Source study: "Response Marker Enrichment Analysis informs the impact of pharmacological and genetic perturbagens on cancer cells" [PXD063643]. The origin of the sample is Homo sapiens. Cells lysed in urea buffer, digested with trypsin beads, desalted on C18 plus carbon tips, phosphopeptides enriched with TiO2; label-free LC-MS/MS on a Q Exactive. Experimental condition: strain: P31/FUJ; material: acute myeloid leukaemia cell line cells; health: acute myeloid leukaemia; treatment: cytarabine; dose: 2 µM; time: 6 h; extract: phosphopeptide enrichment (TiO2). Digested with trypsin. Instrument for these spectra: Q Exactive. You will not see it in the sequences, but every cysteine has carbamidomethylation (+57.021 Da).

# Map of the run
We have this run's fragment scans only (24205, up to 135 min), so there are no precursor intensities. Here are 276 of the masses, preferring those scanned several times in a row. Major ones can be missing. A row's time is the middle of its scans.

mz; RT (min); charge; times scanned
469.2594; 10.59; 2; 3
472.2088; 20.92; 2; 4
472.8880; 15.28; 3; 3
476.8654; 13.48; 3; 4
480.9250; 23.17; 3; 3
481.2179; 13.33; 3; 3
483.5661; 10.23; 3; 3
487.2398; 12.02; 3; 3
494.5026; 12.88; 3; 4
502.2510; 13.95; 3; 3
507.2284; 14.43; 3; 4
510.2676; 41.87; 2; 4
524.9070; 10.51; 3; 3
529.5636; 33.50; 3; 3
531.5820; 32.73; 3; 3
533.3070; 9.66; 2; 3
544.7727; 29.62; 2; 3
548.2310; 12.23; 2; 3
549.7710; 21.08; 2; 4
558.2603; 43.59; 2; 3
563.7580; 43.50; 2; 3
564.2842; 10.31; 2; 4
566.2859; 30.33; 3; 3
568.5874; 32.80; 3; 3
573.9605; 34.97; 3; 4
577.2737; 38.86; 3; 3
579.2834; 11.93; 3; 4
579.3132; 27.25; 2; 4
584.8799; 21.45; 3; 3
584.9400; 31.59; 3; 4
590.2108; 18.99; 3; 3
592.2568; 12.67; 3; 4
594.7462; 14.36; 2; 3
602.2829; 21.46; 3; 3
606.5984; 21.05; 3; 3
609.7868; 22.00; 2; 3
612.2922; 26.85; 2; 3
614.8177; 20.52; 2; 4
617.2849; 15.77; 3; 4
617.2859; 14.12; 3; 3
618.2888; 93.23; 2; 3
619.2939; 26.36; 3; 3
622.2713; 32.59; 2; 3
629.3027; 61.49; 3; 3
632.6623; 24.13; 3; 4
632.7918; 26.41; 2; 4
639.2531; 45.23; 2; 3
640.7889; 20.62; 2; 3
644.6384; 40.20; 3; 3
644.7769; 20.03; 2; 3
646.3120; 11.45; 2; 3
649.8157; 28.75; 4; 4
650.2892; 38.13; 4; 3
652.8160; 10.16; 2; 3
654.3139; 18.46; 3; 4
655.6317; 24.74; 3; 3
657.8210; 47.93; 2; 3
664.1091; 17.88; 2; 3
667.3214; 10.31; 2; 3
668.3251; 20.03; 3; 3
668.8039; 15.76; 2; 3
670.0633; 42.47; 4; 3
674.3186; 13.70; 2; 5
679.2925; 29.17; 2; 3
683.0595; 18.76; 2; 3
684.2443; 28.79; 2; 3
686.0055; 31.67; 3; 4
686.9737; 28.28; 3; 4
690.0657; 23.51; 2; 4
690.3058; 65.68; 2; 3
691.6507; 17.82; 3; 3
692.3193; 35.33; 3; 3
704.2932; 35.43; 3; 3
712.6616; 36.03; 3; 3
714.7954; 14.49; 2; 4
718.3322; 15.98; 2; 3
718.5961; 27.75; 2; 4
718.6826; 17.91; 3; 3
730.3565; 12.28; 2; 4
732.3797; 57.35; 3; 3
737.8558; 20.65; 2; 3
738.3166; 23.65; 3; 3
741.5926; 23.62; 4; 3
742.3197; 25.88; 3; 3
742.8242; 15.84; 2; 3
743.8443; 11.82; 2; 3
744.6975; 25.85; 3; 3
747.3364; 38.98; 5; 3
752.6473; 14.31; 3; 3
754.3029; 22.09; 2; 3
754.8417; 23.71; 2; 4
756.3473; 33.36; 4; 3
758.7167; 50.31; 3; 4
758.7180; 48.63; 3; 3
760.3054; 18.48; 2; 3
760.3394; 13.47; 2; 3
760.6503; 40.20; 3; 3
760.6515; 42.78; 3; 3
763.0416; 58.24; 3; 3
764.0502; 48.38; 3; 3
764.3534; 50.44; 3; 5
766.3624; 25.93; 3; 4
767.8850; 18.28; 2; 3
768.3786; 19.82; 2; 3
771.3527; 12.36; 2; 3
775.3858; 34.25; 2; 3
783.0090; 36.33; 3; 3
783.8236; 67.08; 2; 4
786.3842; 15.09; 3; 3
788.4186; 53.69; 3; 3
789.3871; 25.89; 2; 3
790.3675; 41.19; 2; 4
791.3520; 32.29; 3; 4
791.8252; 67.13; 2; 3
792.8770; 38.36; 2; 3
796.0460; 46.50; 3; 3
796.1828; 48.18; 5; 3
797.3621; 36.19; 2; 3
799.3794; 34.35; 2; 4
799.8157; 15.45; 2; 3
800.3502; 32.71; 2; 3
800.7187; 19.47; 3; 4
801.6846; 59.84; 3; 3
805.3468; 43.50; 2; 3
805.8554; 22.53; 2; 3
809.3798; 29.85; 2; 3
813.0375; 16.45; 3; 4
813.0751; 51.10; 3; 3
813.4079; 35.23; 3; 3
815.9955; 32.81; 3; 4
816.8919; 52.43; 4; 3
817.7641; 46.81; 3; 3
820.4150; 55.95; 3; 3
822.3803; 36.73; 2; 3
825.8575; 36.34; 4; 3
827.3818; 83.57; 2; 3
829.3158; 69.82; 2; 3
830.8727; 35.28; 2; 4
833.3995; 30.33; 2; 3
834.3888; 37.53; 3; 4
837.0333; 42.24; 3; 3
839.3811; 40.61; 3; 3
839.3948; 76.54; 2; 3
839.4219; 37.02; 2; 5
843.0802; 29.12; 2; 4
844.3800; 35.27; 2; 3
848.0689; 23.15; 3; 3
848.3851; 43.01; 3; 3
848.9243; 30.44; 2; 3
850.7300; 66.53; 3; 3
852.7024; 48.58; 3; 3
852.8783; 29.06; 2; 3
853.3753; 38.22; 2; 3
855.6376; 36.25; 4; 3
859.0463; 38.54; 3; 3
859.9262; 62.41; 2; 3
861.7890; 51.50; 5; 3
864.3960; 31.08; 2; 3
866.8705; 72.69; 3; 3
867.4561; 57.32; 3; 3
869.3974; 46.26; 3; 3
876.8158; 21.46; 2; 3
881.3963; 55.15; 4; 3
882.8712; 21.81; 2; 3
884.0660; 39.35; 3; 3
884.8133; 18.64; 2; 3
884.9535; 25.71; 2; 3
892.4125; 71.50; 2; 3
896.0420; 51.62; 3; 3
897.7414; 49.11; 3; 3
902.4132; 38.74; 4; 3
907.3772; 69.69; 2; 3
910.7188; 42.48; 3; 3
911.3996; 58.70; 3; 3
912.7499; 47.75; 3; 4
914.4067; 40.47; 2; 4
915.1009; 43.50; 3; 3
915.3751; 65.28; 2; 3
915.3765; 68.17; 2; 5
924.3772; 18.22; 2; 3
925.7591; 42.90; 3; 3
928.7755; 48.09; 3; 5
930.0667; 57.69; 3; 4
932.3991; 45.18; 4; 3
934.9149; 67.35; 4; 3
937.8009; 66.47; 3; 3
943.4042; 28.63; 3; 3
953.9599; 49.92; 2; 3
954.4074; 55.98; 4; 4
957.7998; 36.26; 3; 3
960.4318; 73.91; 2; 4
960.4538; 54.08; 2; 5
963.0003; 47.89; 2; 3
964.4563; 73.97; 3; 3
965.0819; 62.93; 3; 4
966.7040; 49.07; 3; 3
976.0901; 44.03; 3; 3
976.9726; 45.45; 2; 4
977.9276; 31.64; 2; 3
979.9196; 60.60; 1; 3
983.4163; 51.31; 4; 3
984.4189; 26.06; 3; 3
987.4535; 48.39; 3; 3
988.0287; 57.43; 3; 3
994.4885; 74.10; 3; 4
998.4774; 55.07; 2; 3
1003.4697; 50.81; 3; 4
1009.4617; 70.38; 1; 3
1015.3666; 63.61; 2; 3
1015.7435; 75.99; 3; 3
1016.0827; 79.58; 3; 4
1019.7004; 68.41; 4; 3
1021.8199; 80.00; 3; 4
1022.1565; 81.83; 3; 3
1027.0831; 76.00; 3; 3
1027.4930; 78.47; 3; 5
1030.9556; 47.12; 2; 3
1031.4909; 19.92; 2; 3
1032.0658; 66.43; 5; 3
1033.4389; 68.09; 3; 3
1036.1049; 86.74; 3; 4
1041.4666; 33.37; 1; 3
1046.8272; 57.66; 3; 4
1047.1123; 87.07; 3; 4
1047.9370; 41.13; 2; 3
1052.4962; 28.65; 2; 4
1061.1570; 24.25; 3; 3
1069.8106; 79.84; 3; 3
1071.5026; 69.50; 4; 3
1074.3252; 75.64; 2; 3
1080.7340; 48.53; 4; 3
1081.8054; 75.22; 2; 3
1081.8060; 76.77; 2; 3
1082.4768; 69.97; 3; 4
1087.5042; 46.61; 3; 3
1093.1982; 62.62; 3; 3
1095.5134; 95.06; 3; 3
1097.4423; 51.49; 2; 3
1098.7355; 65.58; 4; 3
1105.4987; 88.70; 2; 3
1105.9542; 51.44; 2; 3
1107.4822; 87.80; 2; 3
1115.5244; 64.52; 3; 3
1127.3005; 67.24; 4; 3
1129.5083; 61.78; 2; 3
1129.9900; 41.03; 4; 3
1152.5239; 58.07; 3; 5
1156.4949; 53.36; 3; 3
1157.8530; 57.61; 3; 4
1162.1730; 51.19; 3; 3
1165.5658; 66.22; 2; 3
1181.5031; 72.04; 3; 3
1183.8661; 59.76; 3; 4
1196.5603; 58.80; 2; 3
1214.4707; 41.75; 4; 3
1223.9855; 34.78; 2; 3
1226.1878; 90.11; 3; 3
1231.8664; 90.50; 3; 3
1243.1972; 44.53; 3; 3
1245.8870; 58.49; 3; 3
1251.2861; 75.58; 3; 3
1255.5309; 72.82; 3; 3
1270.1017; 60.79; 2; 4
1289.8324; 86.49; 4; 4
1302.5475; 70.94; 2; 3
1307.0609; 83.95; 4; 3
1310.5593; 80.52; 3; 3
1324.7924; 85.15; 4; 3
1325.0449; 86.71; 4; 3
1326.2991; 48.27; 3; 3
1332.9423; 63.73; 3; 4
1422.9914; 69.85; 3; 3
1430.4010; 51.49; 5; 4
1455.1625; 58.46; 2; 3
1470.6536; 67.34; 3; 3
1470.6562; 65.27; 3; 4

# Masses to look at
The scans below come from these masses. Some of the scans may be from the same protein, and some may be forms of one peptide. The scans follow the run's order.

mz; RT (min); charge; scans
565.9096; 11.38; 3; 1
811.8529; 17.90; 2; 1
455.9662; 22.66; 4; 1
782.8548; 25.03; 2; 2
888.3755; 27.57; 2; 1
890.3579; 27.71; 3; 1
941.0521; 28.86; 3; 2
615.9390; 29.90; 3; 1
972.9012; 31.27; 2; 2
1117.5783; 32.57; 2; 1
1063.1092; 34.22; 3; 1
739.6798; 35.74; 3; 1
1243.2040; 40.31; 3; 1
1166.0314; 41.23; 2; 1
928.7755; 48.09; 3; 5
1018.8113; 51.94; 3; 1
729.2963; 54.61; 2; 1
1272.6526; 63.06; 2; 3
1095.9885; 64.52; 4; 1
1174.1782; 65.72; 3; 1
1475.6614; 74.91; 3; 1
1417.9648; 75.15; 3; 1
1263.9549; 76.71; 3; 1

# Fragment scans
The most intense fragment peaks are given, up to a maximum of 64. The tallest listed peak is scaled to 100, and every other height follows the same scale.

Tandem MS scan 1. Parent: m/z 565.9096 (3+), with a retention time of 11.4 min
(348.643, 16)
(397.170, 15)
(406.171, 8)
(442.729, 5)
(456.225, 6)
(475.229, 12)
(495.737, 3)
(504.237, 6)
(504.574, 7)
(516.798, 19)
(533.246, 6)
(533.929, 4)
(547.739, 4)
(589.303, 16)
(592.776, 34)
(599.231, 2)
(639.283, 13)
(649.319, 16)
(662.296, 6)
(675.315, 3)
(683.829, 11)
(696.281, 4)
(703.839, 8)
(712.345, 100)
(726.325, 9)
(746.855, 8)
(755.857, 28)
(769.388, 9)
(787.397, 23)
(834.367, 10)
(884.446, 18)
Peak annotations: 495.737 -> y8++ | 533.246 -> prec-H3PO4+++ | 592.776 -> y10++ | 649.319 -> y11++ | 683.829 -> y12-H3PO4++ | 712.345 -> y13-H3PO4++ | 726.325 -> b14-H3PO4++ | 755.857 -> y14-H3PO4++ | 834.367 -> y7
Top hit: SSGS[Phospho]LGHRPSQEMDK
Posterior probability: 0.98

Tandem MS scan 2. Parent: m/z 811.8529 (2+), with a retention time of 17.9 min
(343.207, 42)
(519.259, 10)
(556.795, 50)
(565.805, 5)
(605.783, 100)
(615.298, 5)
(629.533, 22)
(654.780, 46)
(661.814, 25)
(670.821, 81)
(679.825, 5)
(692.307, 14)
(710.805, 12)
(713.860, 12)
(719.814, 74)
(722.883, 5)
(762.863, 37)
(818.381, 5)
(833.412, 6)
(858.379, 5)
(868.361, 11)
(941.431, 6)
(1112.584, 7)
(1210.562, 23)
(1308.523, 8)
Peak annotations: 343.207 -> y3 | 605.783 -> y12-H3PO4++ | 654.780 -> y12++ | 692.307 -> y6 | 762.863 -> prec-H3PO4++ | 833.412 -> b9-H3PO4 | 858.379 -> y8-H3PO4 | 1210.562 -> y12-H3PO4 | 1308.523 -> y12
Top hit: DAKPPTGPS[Phospho]PAT[Phospho]PAR
Posterior probability: 0.80
Other candidates: DAKPPT[Phospho]GPSPAT[Phospho]PAR [0.10]
Positional isomers that this scan does not fully resolve.

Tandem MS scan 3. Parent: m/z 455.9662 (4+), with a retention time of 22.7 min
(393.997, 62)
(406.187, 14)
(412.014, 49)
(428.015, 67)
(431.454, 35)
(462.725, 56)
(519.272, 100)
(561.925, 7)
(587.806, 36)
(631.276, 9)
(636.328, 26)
Peak annotations: 406.187 -> y6++ | 462.725 -> y7++ | 519.272 -> y8++ | 587.806 -> y9++ | 631.276 -> y5-NH3 | 636.328 -> y10++
Top hit: DRT[Phospho]PPHLLYSDRDR
Posterior probability: 0.90

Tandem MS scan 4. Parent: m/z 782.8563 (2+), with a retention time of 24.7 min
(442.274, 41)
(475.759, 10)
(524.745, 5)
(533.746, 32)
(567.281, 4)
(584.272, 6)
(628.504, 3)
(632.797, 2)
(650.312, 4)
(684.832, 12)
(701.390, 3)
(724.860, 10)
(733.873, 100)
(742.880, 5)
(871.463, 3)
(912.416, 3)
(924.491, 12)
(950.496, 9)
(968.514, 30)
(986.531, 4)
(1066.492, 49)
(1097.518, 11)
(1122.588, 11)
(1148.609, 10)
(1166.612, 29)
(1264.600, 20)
Peak annotations: 442.274 -> y4 | 524.745 -> y10-H2O++ | 533.746 -> y10++ | 584.272 -> y11++ | 632.797 -> y12++ | 733.873 -> prec-H3PO4++ | 871.463 -> y9-H3PO4 | 912.416 -> y8 | 968.514 -> y10-H3PO4 | 1066.492 -> y10 | 1166.612 -> y12-H3PO4 | 1264.600 -> y12
Top hit: NDAPTPGTSTT[Phospho]PGLR
Posterior probability: 0.50
Other candidates: NDAPTPGTS[Phospho]TTPGLR [0.20]; NDAPTPGTST[Phospho]TPGLR [0.10]; NDAPTPGT[Phospho]STTPGLR [0.10]
Positional isomers that this scan does not fully resolve.

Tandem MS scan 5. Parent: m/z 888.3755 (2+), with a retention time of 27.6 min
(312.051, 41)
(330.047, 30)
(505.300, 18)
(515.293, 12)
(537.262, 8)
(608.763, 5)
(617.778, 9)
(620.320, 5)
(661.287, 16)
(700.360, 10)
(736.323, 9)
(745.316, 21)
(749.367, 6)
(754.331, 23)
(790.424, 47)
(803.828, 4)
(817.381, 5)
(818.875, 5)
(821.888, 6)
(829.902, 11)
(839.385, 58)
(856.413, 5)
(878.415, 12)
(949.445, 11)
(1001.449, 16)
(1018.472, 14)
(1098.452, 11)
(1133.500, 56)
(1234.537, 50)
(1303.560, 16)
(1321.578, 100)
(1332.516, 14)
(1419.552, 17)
Peak annotations: 505.300 -> y4 | 617.778 -> y11-H3PO4++ | 620.320 -> y5 | 661.287 -> y12-H3PO4++ | 749.367 -> y6 | 754.331 -> y13-H3PO4++ | 839.385 -> prec-H3PO4++ | 878.415 -> y7 | 949.445 -> y8 | 1018.472 -> y9-H3PO4 | 1098.452 -> y9-H2O | 1133.500 -> y10-H3PO4 | 1234.537 -> y11-H3PO4 | 1321.578 -> y12-H3PO4 | 1332.516 -> y11 | 1419.552 -> y12
Top hit: GLWSTDS[Phospho]AEEDKETK
Posterior probability: 0.98

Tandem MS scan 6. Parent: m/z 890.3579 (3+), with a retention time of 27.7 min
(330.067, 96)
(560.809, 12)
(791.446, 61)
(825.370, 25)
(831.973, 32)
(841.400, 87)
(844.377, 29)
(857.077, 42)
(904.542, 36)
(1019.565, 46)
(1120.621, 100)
Peak annotations: 560.809 -> y10++ | 904.542 -> y8 | 1019.565 -> y9 | 1120.621 -> y10
Top hit: DSHS[Phospho]S[Phospho]EEDEASSQTDLSQTISKK
Posterior probability: 0.10
Other candidates: DSHS[Phospho]SEEDEAS[Phospho]SQTDLSQTISKK [0.05]; DS[Phospho]HSS[Phospho]EEDEASSQTDLSQTISKK [0.05]; DS[Phospho]HS[Phospho]SEEDEASSQTDLSQTISKK [0.05]
Positional isomers that this scan does not fully resolve.

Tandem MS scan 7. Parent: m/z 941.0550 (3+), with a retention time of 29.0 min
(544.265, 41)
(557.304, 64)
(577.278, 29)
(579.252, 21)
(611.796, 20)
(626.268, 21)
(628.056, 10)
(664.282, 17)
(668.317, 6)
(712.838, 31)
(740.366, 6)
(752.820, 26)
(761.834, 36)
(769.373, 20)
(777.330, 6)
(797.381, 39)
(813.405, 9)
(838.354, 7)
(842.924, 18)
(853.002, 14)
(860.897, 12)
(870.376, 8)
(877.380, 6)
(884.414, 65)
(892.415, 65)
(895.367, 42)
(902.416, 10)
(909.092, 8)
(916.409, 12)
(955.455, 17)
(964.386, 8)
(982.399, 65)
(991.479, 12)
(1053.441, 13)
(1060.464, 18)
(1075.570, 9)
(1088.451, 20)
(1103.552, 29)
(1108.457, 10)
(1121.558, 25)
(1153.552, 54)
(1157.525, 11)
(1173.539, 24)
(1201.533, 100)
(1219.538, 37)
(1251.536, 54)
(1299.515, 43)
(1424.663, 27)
Peak annotations: 557.304 -> y5 | 577.278 -> y13-H3PO4++ | 626.268 -> y13++ | 664.282 -> b6 | 712.838 -> y16-H3PO4++ | 740.366 -> y8-H3PO4 | 752.820 -> y16-H2O++ | 761.834 -> y16++ | 838.354 -> y8 | 895.367 -> y9 | 955.455 -> y11-H3PO4 | 964.386 -> y10-H2O | 982.399 -> y10 | 1053.441 -> y11 | 1088.451 -> b11-H3PO4 | 1153.552 -> y13-H3PO4 | 1201.533 -> b12-H3PO4 | 1251.536 -> y13 | 1299.515 -> b12
Top hit: ATAS[Phospho]PRPS[Phospho]SGNIPSSPTASGGGS[Phospho]PTSPR
Posterior probability: 0.60
Other candidates: AT[Phospho]ASPRPSS[Phospho]GNIPSSPTASGGGS[Phospho]PTSPR [0.10]; AT[Phospho]ASPRPS[Phospho]SGNIPSSPTASGGGS[Phospho]PTSPR [0.10]
Positional isomers that this scan does not fully resolve.

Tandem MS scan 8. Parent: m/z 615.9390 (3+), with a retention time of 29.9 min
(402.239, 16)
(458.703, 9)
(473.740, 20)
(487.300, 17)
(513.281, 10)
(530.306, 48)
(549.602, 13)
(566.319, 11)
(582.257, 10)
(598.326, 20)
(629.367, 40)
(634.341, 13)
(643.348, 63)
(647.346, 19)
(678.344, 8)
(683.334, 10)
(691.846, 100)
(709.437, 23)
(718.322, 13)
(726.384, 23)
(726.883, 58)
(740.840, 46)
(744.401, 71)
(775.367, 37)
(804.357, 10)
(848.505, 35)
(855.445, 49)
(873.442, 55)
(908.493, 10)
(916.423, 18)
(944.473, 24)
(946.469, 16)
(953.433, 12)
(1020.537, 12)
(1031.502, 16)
Peak annotations: 402.239 -> y3 | 513.281 -> y4-NH3 | 530.306 -> y4 | 629.367 -> y5 | 726.384 -> y6-H2O | 744.401 -> y6 | 804.357 -> b8-H3PO4 | 855.445 -> y7-H2O | 873.442 -> y7 | 944.473 -> y8 | 1031.502 -> y9
Top hit: S[Phospho]KSMSDVSAEDVQNLR
Posterior probability: 0.40
Other candidates: SKSMS[Phospho]DVSAEDVQNLR [0.25]; SKS[Phospho]MSDVSAEDVQNLR [0.25]
Positional isomers that this scan does not fully resolve.

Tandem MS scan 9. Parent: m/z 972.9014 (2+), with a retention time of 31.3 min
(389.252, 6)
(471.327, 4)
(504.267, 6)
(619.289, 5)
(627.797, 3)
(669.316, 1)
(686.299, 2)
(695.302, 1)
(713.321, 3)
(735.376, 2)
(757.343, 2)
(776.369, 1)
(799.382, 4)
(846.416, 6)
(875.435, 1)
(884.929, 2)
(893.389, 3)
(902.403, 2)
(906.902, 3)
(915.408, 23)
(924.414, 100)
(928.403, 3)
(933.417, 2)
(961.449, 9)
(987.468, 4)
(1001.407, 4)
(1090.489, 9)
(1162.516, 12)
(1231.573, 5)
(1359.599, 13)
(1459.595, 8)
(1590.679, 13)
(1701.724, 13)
Peak annotations: 504.267 -> y4 | 619.289 -> y5 | 686.299 -> b6-H3PO4 | 757.343 -> b7-H3PO4 | 846.416 -> y7 | 961.449 -> y8 | 1001.407 -> b9-H3PO4 | 1090.489 -> y9 | 1359.599 -> y12-H3PO4
Top hit: KETES[Phospho]EAEDNLDDLEK
Posterior probability: 0.75
Other candidates: KET[Phospho]ESEAEDNLDDLEK [0.15]
Positional isomers that this scan does not fully resolve.

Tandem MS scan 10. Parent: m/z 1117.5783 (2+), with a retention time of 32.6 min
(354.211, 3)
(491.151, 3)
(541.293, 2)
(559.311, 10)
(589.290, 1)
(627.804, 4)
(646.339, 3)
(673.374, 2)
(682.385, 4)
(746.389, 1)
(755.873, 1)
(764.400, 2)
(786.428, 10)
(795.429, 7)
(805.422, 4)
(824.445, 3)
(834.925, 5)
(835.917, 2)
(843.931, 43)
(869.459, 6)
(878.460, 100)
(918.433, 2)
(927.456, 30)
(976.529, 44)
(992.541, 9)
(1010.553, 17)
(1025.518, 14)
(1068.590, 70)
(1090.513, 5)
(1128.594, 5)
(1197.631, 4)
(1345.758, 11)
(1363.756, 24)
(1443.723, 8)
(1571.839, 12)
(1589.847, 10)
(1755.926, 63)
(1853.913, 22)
Peak annotations: 491.151 -> internal PS[Phospho]PE | 541.293 -> y5-H2O | 559.311 -> y5 | 646.339 -> y6 | 673.374 -> y13-H2O++ | 682.385 -> y13++ | 786.428 -> y15-H2O++ | 795.429 -> y15++ | 824.445 -> y8-H2O | 878.460 -> y17-H3PO4++ | 927.456 -> y17++ | 976.529 -> y19-H3PO4++ | 992.541 -> y10-H2O | 1010.553 -> y10 | 1025.518 -> y19++ | 1068.590 -> prec-H3PO4++ | 1345.758 -> y13-H2O | 1363.756 -> y13 | 1571.839 -> y15-H2O | 1589.847 -> y15 | 1755.926 -> y17-H3PO4 | 1853.913 -> y17
Top hit: LAPVPS[Phospho]PEPQKPAPVSPESVK
Posterior probability: 0.90

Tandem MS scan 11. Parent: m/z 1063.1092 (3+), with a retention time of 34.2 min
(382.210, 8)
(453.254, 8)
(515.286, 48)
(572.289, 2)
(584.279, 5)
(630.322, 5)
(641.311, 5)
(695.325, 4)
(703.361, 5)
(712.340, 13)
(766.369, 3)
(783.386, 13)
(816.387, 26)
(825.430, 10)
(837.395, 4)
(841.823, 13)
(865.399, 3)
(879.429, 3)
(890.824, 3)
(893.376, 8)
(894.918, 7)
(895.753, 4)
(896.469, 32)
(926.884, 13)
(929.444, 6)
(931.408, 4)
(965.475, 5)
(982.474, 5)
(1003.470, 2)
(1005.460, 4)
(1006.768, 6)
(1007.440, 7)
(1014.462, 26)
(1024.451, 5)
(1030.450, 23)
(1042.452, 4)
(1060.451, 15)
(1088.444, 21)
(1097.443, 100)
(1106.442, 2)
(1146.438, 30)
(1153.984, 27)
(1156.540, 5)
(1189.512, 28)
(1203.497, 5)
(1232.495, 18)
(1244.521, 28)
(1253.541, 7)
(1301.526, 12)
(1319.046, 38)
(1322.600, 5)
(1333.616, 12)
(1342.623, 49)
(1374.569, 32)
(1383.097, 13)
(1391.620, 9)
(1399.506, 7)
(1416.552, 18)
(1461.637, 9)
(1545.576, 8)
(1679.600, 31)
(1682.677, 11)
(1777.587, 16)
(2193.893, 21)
Peak annotations: no assignments
Top hit: unidentified

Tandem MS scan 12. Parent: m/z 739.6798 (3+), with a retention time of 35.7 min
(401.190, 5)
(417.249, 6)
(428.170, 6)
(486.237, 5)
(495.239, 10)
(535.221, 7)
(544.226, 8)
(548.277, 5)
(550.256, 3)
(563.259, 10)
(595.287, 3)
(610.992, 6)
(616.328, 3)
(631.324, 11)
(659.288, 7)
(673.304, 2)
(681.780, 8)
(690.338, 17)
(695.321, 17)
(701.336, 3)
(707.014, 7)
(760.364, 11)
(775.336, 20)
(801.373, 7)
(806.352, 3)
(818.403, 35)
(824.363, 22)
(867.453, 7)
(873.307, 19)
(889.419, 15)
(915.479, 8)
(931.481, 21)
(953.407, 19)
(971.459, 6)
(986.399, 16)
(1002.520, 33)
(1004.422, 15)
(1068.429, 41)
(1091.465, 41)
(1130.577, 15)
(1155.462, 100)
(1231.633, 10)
Peak annotations: 401.190 -> y6-NH3++ | 495.239 -> b9-H3PO4++ | 535.221 -> b9-H2O++ | 544.226 -> b9++ | 563.259 -> b5-H3PO4 | 616.328 -> y10++ | 673.304 -> y5-NH3 | 690.338 -> y5 | 707.014 -> prec-H3PO4+++ | 775.336 -> b7-H3PO4 | 801.373 -> y6-NH3 | 818.403 -> y6 | 873.307 -> b7 | 931.481 -> y7 | 986.399 -> b8 | 1002.520 -> y8 | 1130.577 -> y9 | 1231.633 -> y10
Top hit: RSYSS[Phospho]PDITQAIQEEEKR
Posterior probability: 0.55
Other candidates: RSYS[Phospho]SPDITQAIQEEEKR [0.20]; RS[Phospho]YSSPDITQAIQEEEKR [0.15]
Positional isomers that this scan does not fully resolve.

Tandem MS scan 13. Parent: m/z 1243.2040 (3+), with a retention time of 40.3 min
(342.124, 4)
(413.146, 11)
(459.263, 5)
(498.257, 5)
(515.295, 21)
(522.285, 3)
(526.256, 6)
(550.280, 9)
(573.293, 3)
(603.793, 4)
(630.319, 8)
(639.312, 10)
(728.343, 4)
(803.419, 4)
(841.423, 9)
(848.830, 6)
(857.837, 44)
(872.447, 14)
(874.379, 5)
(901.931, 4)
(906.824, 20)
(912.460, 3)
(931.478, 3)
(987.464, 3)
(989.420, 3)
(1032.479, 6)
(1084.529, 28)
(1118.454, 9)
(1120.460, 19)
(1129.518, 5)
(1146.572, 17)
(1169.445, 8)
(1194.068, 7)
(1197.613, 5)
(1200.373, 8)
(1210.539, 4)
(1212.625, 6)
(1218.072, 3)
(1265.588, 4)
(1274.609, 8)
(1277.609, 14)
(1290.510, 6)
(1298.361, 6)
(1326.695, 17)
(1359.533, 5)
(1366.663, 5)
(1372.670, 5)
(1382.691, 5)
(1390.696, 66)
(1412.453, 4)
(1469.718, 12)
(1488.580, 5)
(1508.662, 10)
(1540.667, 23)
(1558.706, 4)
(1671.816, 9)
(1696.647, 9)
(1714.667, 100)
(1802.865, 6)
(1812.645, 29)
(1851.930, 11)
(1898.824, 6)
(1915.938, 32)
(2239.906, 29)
Peak annotations: 515.295 -> y4 | 522.285 -> a5 | 550.280 -> b5 | 603.793 -> b11++ | 630.319 -> y5 | 639.312 -> b12++ | 803.419 -> b8 | 857.837 -> y15-H3PO4++ | 874.379 -> y7 | 901.931 -> b17++ | 906.824 -> y15++ | 931.478 -> b9 | 989.420 -> y8 | 1118.454 -> y9 | 1120.460 -> y20-H3PO4++ | 1169.445 -> y20++ | 1210.539 -> prec-H3PO4+++ | 1277.609 -> b12 | 1290.510 -> y11 | 1326.695 -> b13-CH4SO | 1359.533 -> y12-H3PO4 | 1372.670 -> b13-H2O | 1390.696 -> b13 | 1469.718 -> b14-H2O | 1488.580 -> y13-H3PO4 | 1540.667 -> y28-H3PO4++ | 1714.667 -> y15-H3PO4 | 1802.865 -> b17 | 1812.645 -> y15 | 1851.930 -> b18-CH4SO | 1915.938 -> b18 | 2239.906 -> y20-H3PO4
Top hit: MLPHAPGVQM[Oxidation]QAIPEDAIPEES[Phospho]GDEDEDDPDKR
Posterior probability: 0.90

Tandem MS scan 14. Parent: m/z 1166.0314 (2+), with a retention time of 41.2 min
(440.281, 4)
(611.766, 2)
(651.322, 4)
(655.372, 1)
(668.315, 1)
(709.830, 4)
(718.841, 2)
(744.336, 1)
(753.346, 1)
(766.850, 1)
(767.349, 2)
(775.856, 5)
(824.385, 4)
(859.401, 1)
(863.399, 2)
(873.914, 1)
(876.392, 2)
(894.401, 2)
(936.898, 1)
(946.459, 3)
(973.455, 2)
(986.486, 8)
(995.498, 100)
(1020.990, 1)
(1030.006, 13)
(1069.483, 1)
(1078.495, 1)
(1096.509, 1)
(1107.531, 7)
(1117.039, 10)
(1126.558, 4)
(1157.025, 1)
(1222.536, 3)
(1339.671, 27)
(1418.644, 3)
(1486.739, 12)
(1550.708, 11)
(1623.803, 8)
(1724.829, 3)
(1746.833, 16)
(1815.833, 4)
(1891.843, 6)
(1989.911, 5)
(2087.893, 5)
Peak annotations: 440.281 -> y4 | 651.322 -> internal PPATHF | 655.372 -> y6 | 894.401 -> b9-H3PO4 | 986.486 -> y18-H2O++ | 995.498 -> y18++ | 1030.006 -> y19-H3PO4++ | 1117.039 -> prec-H3PO4++ | 1157.025 -> prec-H2O++ | 1339.671 -> y12 | 1486.739 -> y13 | 1623.803 -> y14 | 1724.829 -> y15 | 1989.911 -> b19-H3PO4 | 2087.893 -> b19
Top hit: SSS[Phospho]PPATHFPDETEITNPVPK
Posterior probability: 0.75
Other candidates: S[Phospho]SSPPATHFPDETEITNPVPK [0.10]
Positional isomers that this scan does not fully resolve.

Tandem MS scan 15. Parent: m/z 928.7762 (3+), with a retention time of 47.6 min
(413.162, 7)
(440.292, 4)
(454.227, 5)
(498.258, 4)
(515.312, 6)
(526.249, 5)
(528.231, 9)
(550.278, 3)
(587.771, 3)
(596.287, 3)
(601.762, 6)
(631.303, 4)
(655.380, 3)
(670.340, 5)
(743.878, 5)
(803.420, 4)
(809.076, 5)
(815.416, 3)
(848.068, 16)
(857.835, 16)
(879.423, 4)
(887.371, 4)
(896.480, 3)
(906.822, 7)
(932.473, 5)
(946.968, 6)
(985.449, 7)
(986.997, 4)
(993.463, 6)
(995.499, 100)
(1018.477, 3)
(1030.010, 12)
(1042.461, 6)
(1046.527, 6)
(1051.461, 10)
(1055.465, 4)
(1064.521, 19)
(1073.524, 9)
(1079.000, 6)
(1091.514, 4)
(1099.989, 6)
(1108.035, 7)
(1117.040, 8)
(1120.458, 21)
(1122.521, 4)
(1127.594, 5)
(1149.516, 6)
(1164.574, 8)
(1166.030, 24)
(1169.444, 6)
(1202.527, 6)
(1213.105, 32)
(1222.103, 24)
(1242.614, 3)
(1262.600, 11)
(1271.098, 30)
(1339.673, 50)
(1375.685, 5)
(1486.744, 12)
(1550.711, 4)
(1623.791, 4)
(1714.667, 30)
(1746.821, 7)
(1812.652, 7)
Peak annotations: 440.292 -> y4 | 655.380 -> y6 | 670.340 -> y12++ | 743.878 -> y13++ | 946.968 -> y17++ | 986.997 -> y18-NH3++ | 995.499 -> y18++ | 1030.010 -> y19-H3PO4++ | 1042.461 -> b11-H2O | 1073.524 -> y20-H3PO4++ | 1079.000 -> y19++ | 1117.040 -> y21-H3PO4++ | 1122.521 -> y20++ | 1127.594 -> y10 | 1166.030 -> y21++ | 1222.103 -> b24-H3PO4++ | 1242.614 -> y11 | 1262.600 -> y23-NH3++ | 1271.098 -> b24++ | 1339.673 -> y12 | 1486.744 -> y13 | 1623.791 -> y14
Top hit: GSVPLSSS[Phospho]PPATHFPDETEITNPVPK
Posterior probability: 0.99

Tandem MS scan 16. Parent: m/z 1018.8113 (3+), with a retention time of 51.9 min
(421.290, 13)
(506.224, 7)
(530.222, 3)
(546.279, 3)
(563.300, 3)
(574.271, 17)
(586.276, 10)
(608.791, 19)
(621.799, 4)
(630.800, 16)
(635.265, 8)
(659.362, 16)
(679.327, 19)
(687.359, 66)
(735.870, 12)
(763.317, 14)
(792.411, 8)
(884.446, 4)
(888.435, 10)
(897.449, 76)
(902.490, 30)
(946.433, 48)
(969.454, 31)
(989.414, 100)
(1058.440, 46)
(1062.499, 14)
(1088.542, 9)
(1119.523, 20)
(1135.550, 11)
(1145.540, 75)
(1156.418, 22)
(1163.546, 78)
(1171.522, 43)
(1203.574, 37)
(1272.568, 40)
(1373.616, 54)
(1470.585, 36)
Peak annotations: 506.224 -> y4 | 546.279 -> a5 | 574.271 -> b5 | 621.799 -> b11-H2O++ | 630.800 -> b11++ | 635.265 -> y5 | 659.362 -> a6 | 679.327 -> b12++ | 687.359 -> b6 | 735.870 -> b13++ | 763.317 -> y6 | 792.411 -> b14++ | 884.446 -> b16-H2O++ | 897.449 -> y16-H3PO4++ | 946.433 -> y16++ | 989.414 -> y8 | 1058.440 -> y9-H3PO4 | 1062.499 -> b9 | 1135.550 -> y20-H3PO4++ | 1145.540 -> b10-H2O | 1156.418 -> y9 | 1163.546 -> b10 | 1171.522 -> y10-H3PO4 | 1272.568 -> y11-H3PO4 | 1373.616 -> y12-H3PO4
Top hit: AHLDHIPDYTPPLLTTIS[Phospho]PEQESDER
Posterior probability: 0.99

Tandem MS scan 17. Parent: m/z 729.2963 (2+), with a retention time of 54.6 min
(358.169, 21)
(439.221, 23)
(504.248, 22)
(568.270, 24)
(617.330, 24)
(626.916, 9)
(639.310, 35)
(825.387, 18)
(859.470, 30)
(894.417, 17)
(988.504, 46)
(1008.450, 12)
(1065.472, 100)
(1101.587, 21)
Peak annotations: 439.221 -> y3 | 568.270 -> y4 | 639.310 -> y5 | 825.387 -> y6 | 894.417 -> y7-H3PO4 | 1008.450 -> y8-H3PO4 | 1065.472 -> y9-H3PO4
Top hit: FFGNS[Phospho]WAETYR
Posterior probability: 0.99

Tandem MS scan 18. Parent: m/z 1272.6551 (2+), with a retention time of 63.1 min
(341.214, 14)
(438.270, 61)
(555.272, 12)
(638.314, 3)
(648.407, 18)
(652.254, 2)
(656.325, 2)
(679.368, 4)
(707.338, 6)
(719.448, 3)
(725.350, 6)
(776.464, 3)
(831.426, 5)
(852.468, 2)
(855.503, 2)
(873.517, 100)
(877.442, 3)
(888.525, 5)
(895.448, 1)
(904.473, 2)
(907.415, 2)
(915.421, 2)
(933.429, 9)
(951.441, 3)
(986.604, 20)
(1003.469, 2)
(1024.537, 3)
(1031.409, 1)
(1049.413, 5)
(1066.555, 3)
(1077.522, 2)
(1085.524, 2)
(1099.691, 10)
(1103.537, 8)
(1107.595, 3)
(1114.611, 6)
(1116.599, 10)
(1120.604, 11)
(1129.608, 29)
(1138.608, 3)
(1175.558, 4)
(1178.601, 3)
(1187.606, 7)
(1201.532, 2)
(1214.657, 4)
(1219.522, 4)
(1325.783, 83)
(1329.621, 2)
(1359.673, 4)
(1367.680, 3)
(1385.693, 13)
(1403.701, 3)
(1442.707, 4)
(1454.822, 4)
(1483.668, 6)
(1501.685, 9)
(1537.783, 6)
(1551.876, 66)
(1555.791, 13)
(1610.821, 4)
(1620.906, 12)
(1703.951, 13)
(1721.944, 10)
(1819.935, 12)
Peak annotations: 341.214 -> y3 | 438.270 -> y4 | 648.407 -> y6 | 679.368 -> internal PEPELL | 719.448 -> y7 | 776.464 -> y8 | 873.517 -> y9 | 895.448 -> b10-H3PO4 | 986.604 -> y10 | 1099.691 -> y11 | 1138.608 -> y23-H3PO4++ | 1178.601 -> y23-H2O++ | 1187.606 -> y23++ | 1219.522 -> b12 | 1325.783 -> y13 | 1454.822 -> y14 | 1551.876 -> y15 | 1620.906 -> y16-H3PO4 | 1721.944 -> y17-H3PO4 | 1819.935 -> y17
Top hit: GIPLATGDTS[Phospho]PEPELLPGAPLPPPK
Posterior probability: 0.95

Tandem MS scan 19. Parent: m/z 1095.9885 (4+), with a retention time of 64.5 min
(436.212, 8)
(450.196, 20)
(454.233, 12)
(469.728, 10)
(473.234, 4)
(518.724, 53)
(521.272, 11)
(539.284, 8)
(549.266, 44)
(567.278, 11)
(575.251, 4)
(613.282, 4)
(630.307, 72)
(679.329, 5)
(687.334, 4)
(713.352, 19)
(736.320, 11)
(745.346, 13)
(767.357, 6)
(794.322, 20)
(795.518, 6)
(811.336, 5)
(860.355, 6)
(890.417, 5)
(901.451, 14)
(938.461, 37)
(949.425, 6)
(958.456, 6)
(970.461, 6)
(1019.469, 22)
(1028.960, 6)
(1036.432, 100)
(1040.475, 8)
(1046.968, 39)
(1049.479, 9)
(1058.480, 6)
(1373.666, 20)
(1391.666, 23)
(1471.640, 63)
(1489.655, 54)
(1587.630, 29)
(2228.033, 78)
Peak annotations: 469.728 -> y8-H3PO4++ | 518.724 -> y8++ | 567.278 -> internal PEGPSV | 613.282 -> y5-NH3 | 630.307 -> y5 | 713.352 -> y6-H3PO4 | 794.322 -> y13++ | 811.336 -> y6 | 901.451 -> b8 | 938.461 -> y8-H3PO4 | 1036.432 -> y8 | 1489.655 -> y13-H3PO4 | 1587.630 -> y13 | 2228.033 -> b21
Top hit: FATSLPHFPGCAGPTEDELSLPEGPSVPSS[Phospho]SLPQT[Phospho]PEQEK
Posterior probability: 0.25
Other candidates: FATSLPHFPGCAGPTEDELSLPEGPSVPS[Phospho]SSLPQT[Phospho]PEQEK [0.25]; FATSLPHFPGCAGPTEDELSLPEGPSVPSSS[Phospho]LPQT[Phospho]PEQEK [0.10]
Positional isomers that this scan does not fully resolve.

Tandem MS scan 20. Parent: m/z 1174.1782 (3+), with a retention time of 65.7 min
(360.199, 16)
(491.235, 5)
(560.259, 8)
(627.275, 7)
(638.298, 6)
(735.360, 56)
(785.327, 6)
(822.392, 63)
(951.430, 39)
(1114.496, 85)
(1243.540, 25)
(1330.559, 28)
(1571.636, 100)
Peak annotations: 360.199 -> y4 | 491.235 -> y5 | 735.360 -> y7 | 822.392 -> y8 | 951.430 -> y9 | 1114.496 -> y10 | 1243.540 -> y11 | 1330.559 -> y12 | 1571.636 -> y15-H3PO4
Top hit: EKPSFIDLETFNAGSDVGS[Phospho]DSEYESPFMGGAR picked at isotope +1
Posterior probability: 0.80

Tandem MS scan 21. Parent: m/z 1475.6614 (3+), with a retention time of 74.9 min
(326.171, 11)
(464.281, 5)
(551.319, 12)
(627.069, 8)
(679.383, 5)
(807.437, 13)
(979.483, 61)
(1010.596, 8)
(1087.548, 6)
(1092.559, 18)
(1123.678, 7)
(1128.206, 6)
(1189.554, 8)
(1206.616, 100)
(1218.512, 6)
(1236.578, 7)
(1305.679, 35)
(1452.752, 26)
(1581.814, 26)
Peak annotations: 326.171 -> internal PEV | 464.281 -> y4 | 551.319 -> y5 | 679.383 -> y6 | 807.437 -> y7 | 979.483 -> y9 | 1010.596 -> b10 | 1092.559 -> y10 | 1123.678 -> b11 | 1206.616 -> y11 | 1305.679 -> y12 | 1452.752 -> y13 | 1581.814 -> y14
Top hit: TASIKPEVALLDTQDMENMS[Phospho]DDDGWEFVNLGDQQSFGIK picked at isotope +1
Posterior probability: 0.50
Other candidates: TASIKPEVALLDT[Phospho]QDMENMSDDDGWEFVNLGDQQSFGIK picked at isotope +1 [0.30]
Positional isomers that this scan does not fully resolve.

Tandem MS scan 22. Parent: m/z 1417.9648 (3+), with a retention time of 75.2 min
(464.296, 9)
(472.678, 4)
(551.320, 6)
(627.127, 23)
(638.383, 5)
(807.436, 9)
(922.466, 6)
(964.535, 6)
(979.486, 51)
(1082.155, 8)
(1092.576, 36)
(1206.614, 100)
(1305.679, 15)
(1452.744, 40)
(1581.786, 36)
Peak annotations: 551.320 -> y5 | 807.436 -> y7 | 922.466 -> y8 | 979.486 -> y9 | 1092.576 -> y10 | 1206.614 -> y11 | 1305.679 -> y12 | 1452.744 -> y13 | 1581.786 -> y14
Top hit: S[Phospho]IKPEVALLDTQDMENMSDDDGWEFVNLGDQQSFGIK
Posterior probability: 0.40
Other candidates: SIKPEVALLDTQDMENMS[Phospho]DDDGWEFVNLGDQQSFGIK [0.35]; SIKPEVALLDT[Phospho]QDMENMSDDDGWEFVNLGDQQSFGIK [0.15]
Positional isomers that this scan does not fully resolve.

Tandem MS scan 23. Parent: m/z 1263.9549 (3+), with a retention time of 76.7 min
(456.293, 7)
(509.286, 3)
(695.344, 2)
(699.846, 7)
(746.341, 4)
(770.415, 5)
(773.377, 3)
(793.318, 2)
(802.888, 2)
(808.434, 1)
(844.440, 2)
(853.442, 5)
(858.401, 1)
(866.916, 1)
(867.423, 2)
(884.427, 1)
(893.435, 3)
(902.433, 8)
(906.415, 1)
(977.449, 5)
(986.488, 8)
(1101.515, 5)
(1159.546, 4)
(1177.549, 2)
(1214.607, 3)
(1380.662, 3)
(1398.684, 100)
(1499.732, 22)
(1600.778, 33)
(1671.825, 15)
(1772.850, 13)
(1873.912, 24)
Peak annotations: 456.293 -> y4 | 509.286 -> b5-H3PO4 | 695.344 -> b7-H3PO4 | 699.846 -> y13++ | 746.341 -> b14++ | 770.415 -> y7 | 793.318 -> b7 | 802.888 -> b15++ | 808.434 -> b8-H3PO4 | 853.442 -> b17-H3PO4++ | 858.401 -> b16-NH3++ | 866.916 -> b16++ | 867.423 -> b16++ 13C | 893.435 -> b17-H2O++ | 902.433 -> b17++ | 906.415 -> b8 | 977.449 -> b9 | 986.488 -> y9 | 1101.515 -> y10 | 1159.546 -> b11-H2O | 1177.549 -> b11 | 1214.607 -> y11 | 1380.662 -> y13-H2O | 1398.684 -> y13 | 1499.732 -> y14 | 1600.778 -> y15 | 1671.825 -> y16 | 1772.850 -> y17 | 1873.912 -> y18
Top hit: RPSS[Phospho]VGELASLGQELQAITTATTPSLDSEGQEPALR
Posterior probability: 0.50
Other candidates: RPS[Phospho]SVGELASLGQELQAITTATTPSLDSEGQEPALR [0.50]
Positional isomers that this scan does not fully resolve.

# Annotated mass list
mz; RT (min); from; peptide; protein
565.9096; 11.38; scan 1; SSGS[Phospho]LGHRPSQEMDK; CEP170
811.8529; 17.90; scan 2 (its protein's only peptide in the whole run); DAKPPTGPS[Phospho]PAT[Phospho]PAR (site uncertain); P2RY2 (rests on one peptide)
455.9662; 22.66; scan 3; DRT[Phospho]PPHLLYSDRDR; RBM15B
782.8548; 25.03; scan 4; NDAPTPGTSTT[Phospho]PGLR (site uncertain); TLE3
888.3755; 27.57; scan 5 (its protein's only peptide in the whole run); GLWSTDS[Phospho]AEEDKETK; MPHOSPH8 (rests on one peptide)
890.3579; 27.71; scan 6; DSHS[Phospho]S[Phospho]EEDEASSQTDLSQTISKK (only a guess); TOR1AIP1, if the peptide is right
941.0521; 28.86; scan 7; ATAS[Phospho]PRPS[Phospho]SGNIPSSPTASGGGS[Phospho]PTSPR (uncertain); BIN2, if the peptide is right
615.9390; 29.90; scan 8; S[Phospho]KSMSDVSAEDVQNLR (site uncertain); LMO7
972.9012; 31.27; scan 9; KETES[Phospho]EAEDNLDDLEK (site uncertain); SRRM1
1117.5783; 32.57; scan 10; LAPVPS[Phospho]PEPQKPAPVSPESVK; CHAMP1
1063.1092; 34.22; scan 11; unknown; -
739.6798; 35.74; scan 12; RSYSS[Phospho]PDITQAIQEEEKR (site uncertain); USP8
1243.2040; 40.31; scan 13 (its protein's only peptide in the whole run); MLPHAPGVQM[Oxidation]QAIPEDAIPEES[Phospho]GDEDEDDPDKR; HDAC1 (rests on one peptide)
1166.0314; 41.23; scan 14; SSS[Phospho]PPATHFPDETEITNPVPK (site uncertain); TOP2A
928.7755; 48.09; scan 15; GSVPLSSS[Phospho]PPATHFPDETEITNPVPK; TOP2A
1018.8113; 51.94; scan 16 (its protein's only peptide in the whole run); AHLDHIPDYTPPLLTTIS[Phospho]PEQESDER; CLASRP (rests on one peptide)
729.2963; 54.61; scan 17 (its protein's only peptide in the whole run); FFGNS[Phospho]WAETYR; AKR7A2 (rests on one peptide)
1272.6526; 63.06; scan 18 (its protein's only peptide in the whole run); GIPLATGDTS[Phospho]PEPELLPGAPLPPPK; EIF3G (rests on one peptide)
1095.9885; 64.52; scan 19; FATSLPHFPGCAGPTEDELSLPEGPSVPSS[Phospho]SLPQT[Phospho]PEQEK (only a guess); WDR62, if the peptide is right
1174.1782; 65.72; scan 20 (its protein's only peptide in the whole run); EKPSFIDLETFNAGSDVGS[Phospho]DSEYESPFMGGAR picked at isotope +1 (uncertain); SLC39A3, if the peptide is right (rests on one peptide)
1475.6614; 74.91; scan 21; TASIKPEVALLDTQDMENMS[Phospho]DDDGWEFVNLGDQQSFGIK picked at isotope +1 (uncertain); IPO5, if the peptide is right
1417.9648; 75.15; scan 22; S[Phospho]IKPEVALLDTQDMENMSDDDGWEFVNLGDQQSFGIK (site uncertain); IPO5
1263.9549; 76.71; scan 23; RPSS[Phospho]VGELASLGQELQAITTATTPSLDSEGQEPALR (site uncertain); WDR62

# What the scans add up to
- Scans 14 and 15: 2 peptides of DNA topoisomerase 2-alpha (TOP2A, P11388). These scans cover residues 1386-1411 of its 1531 residues.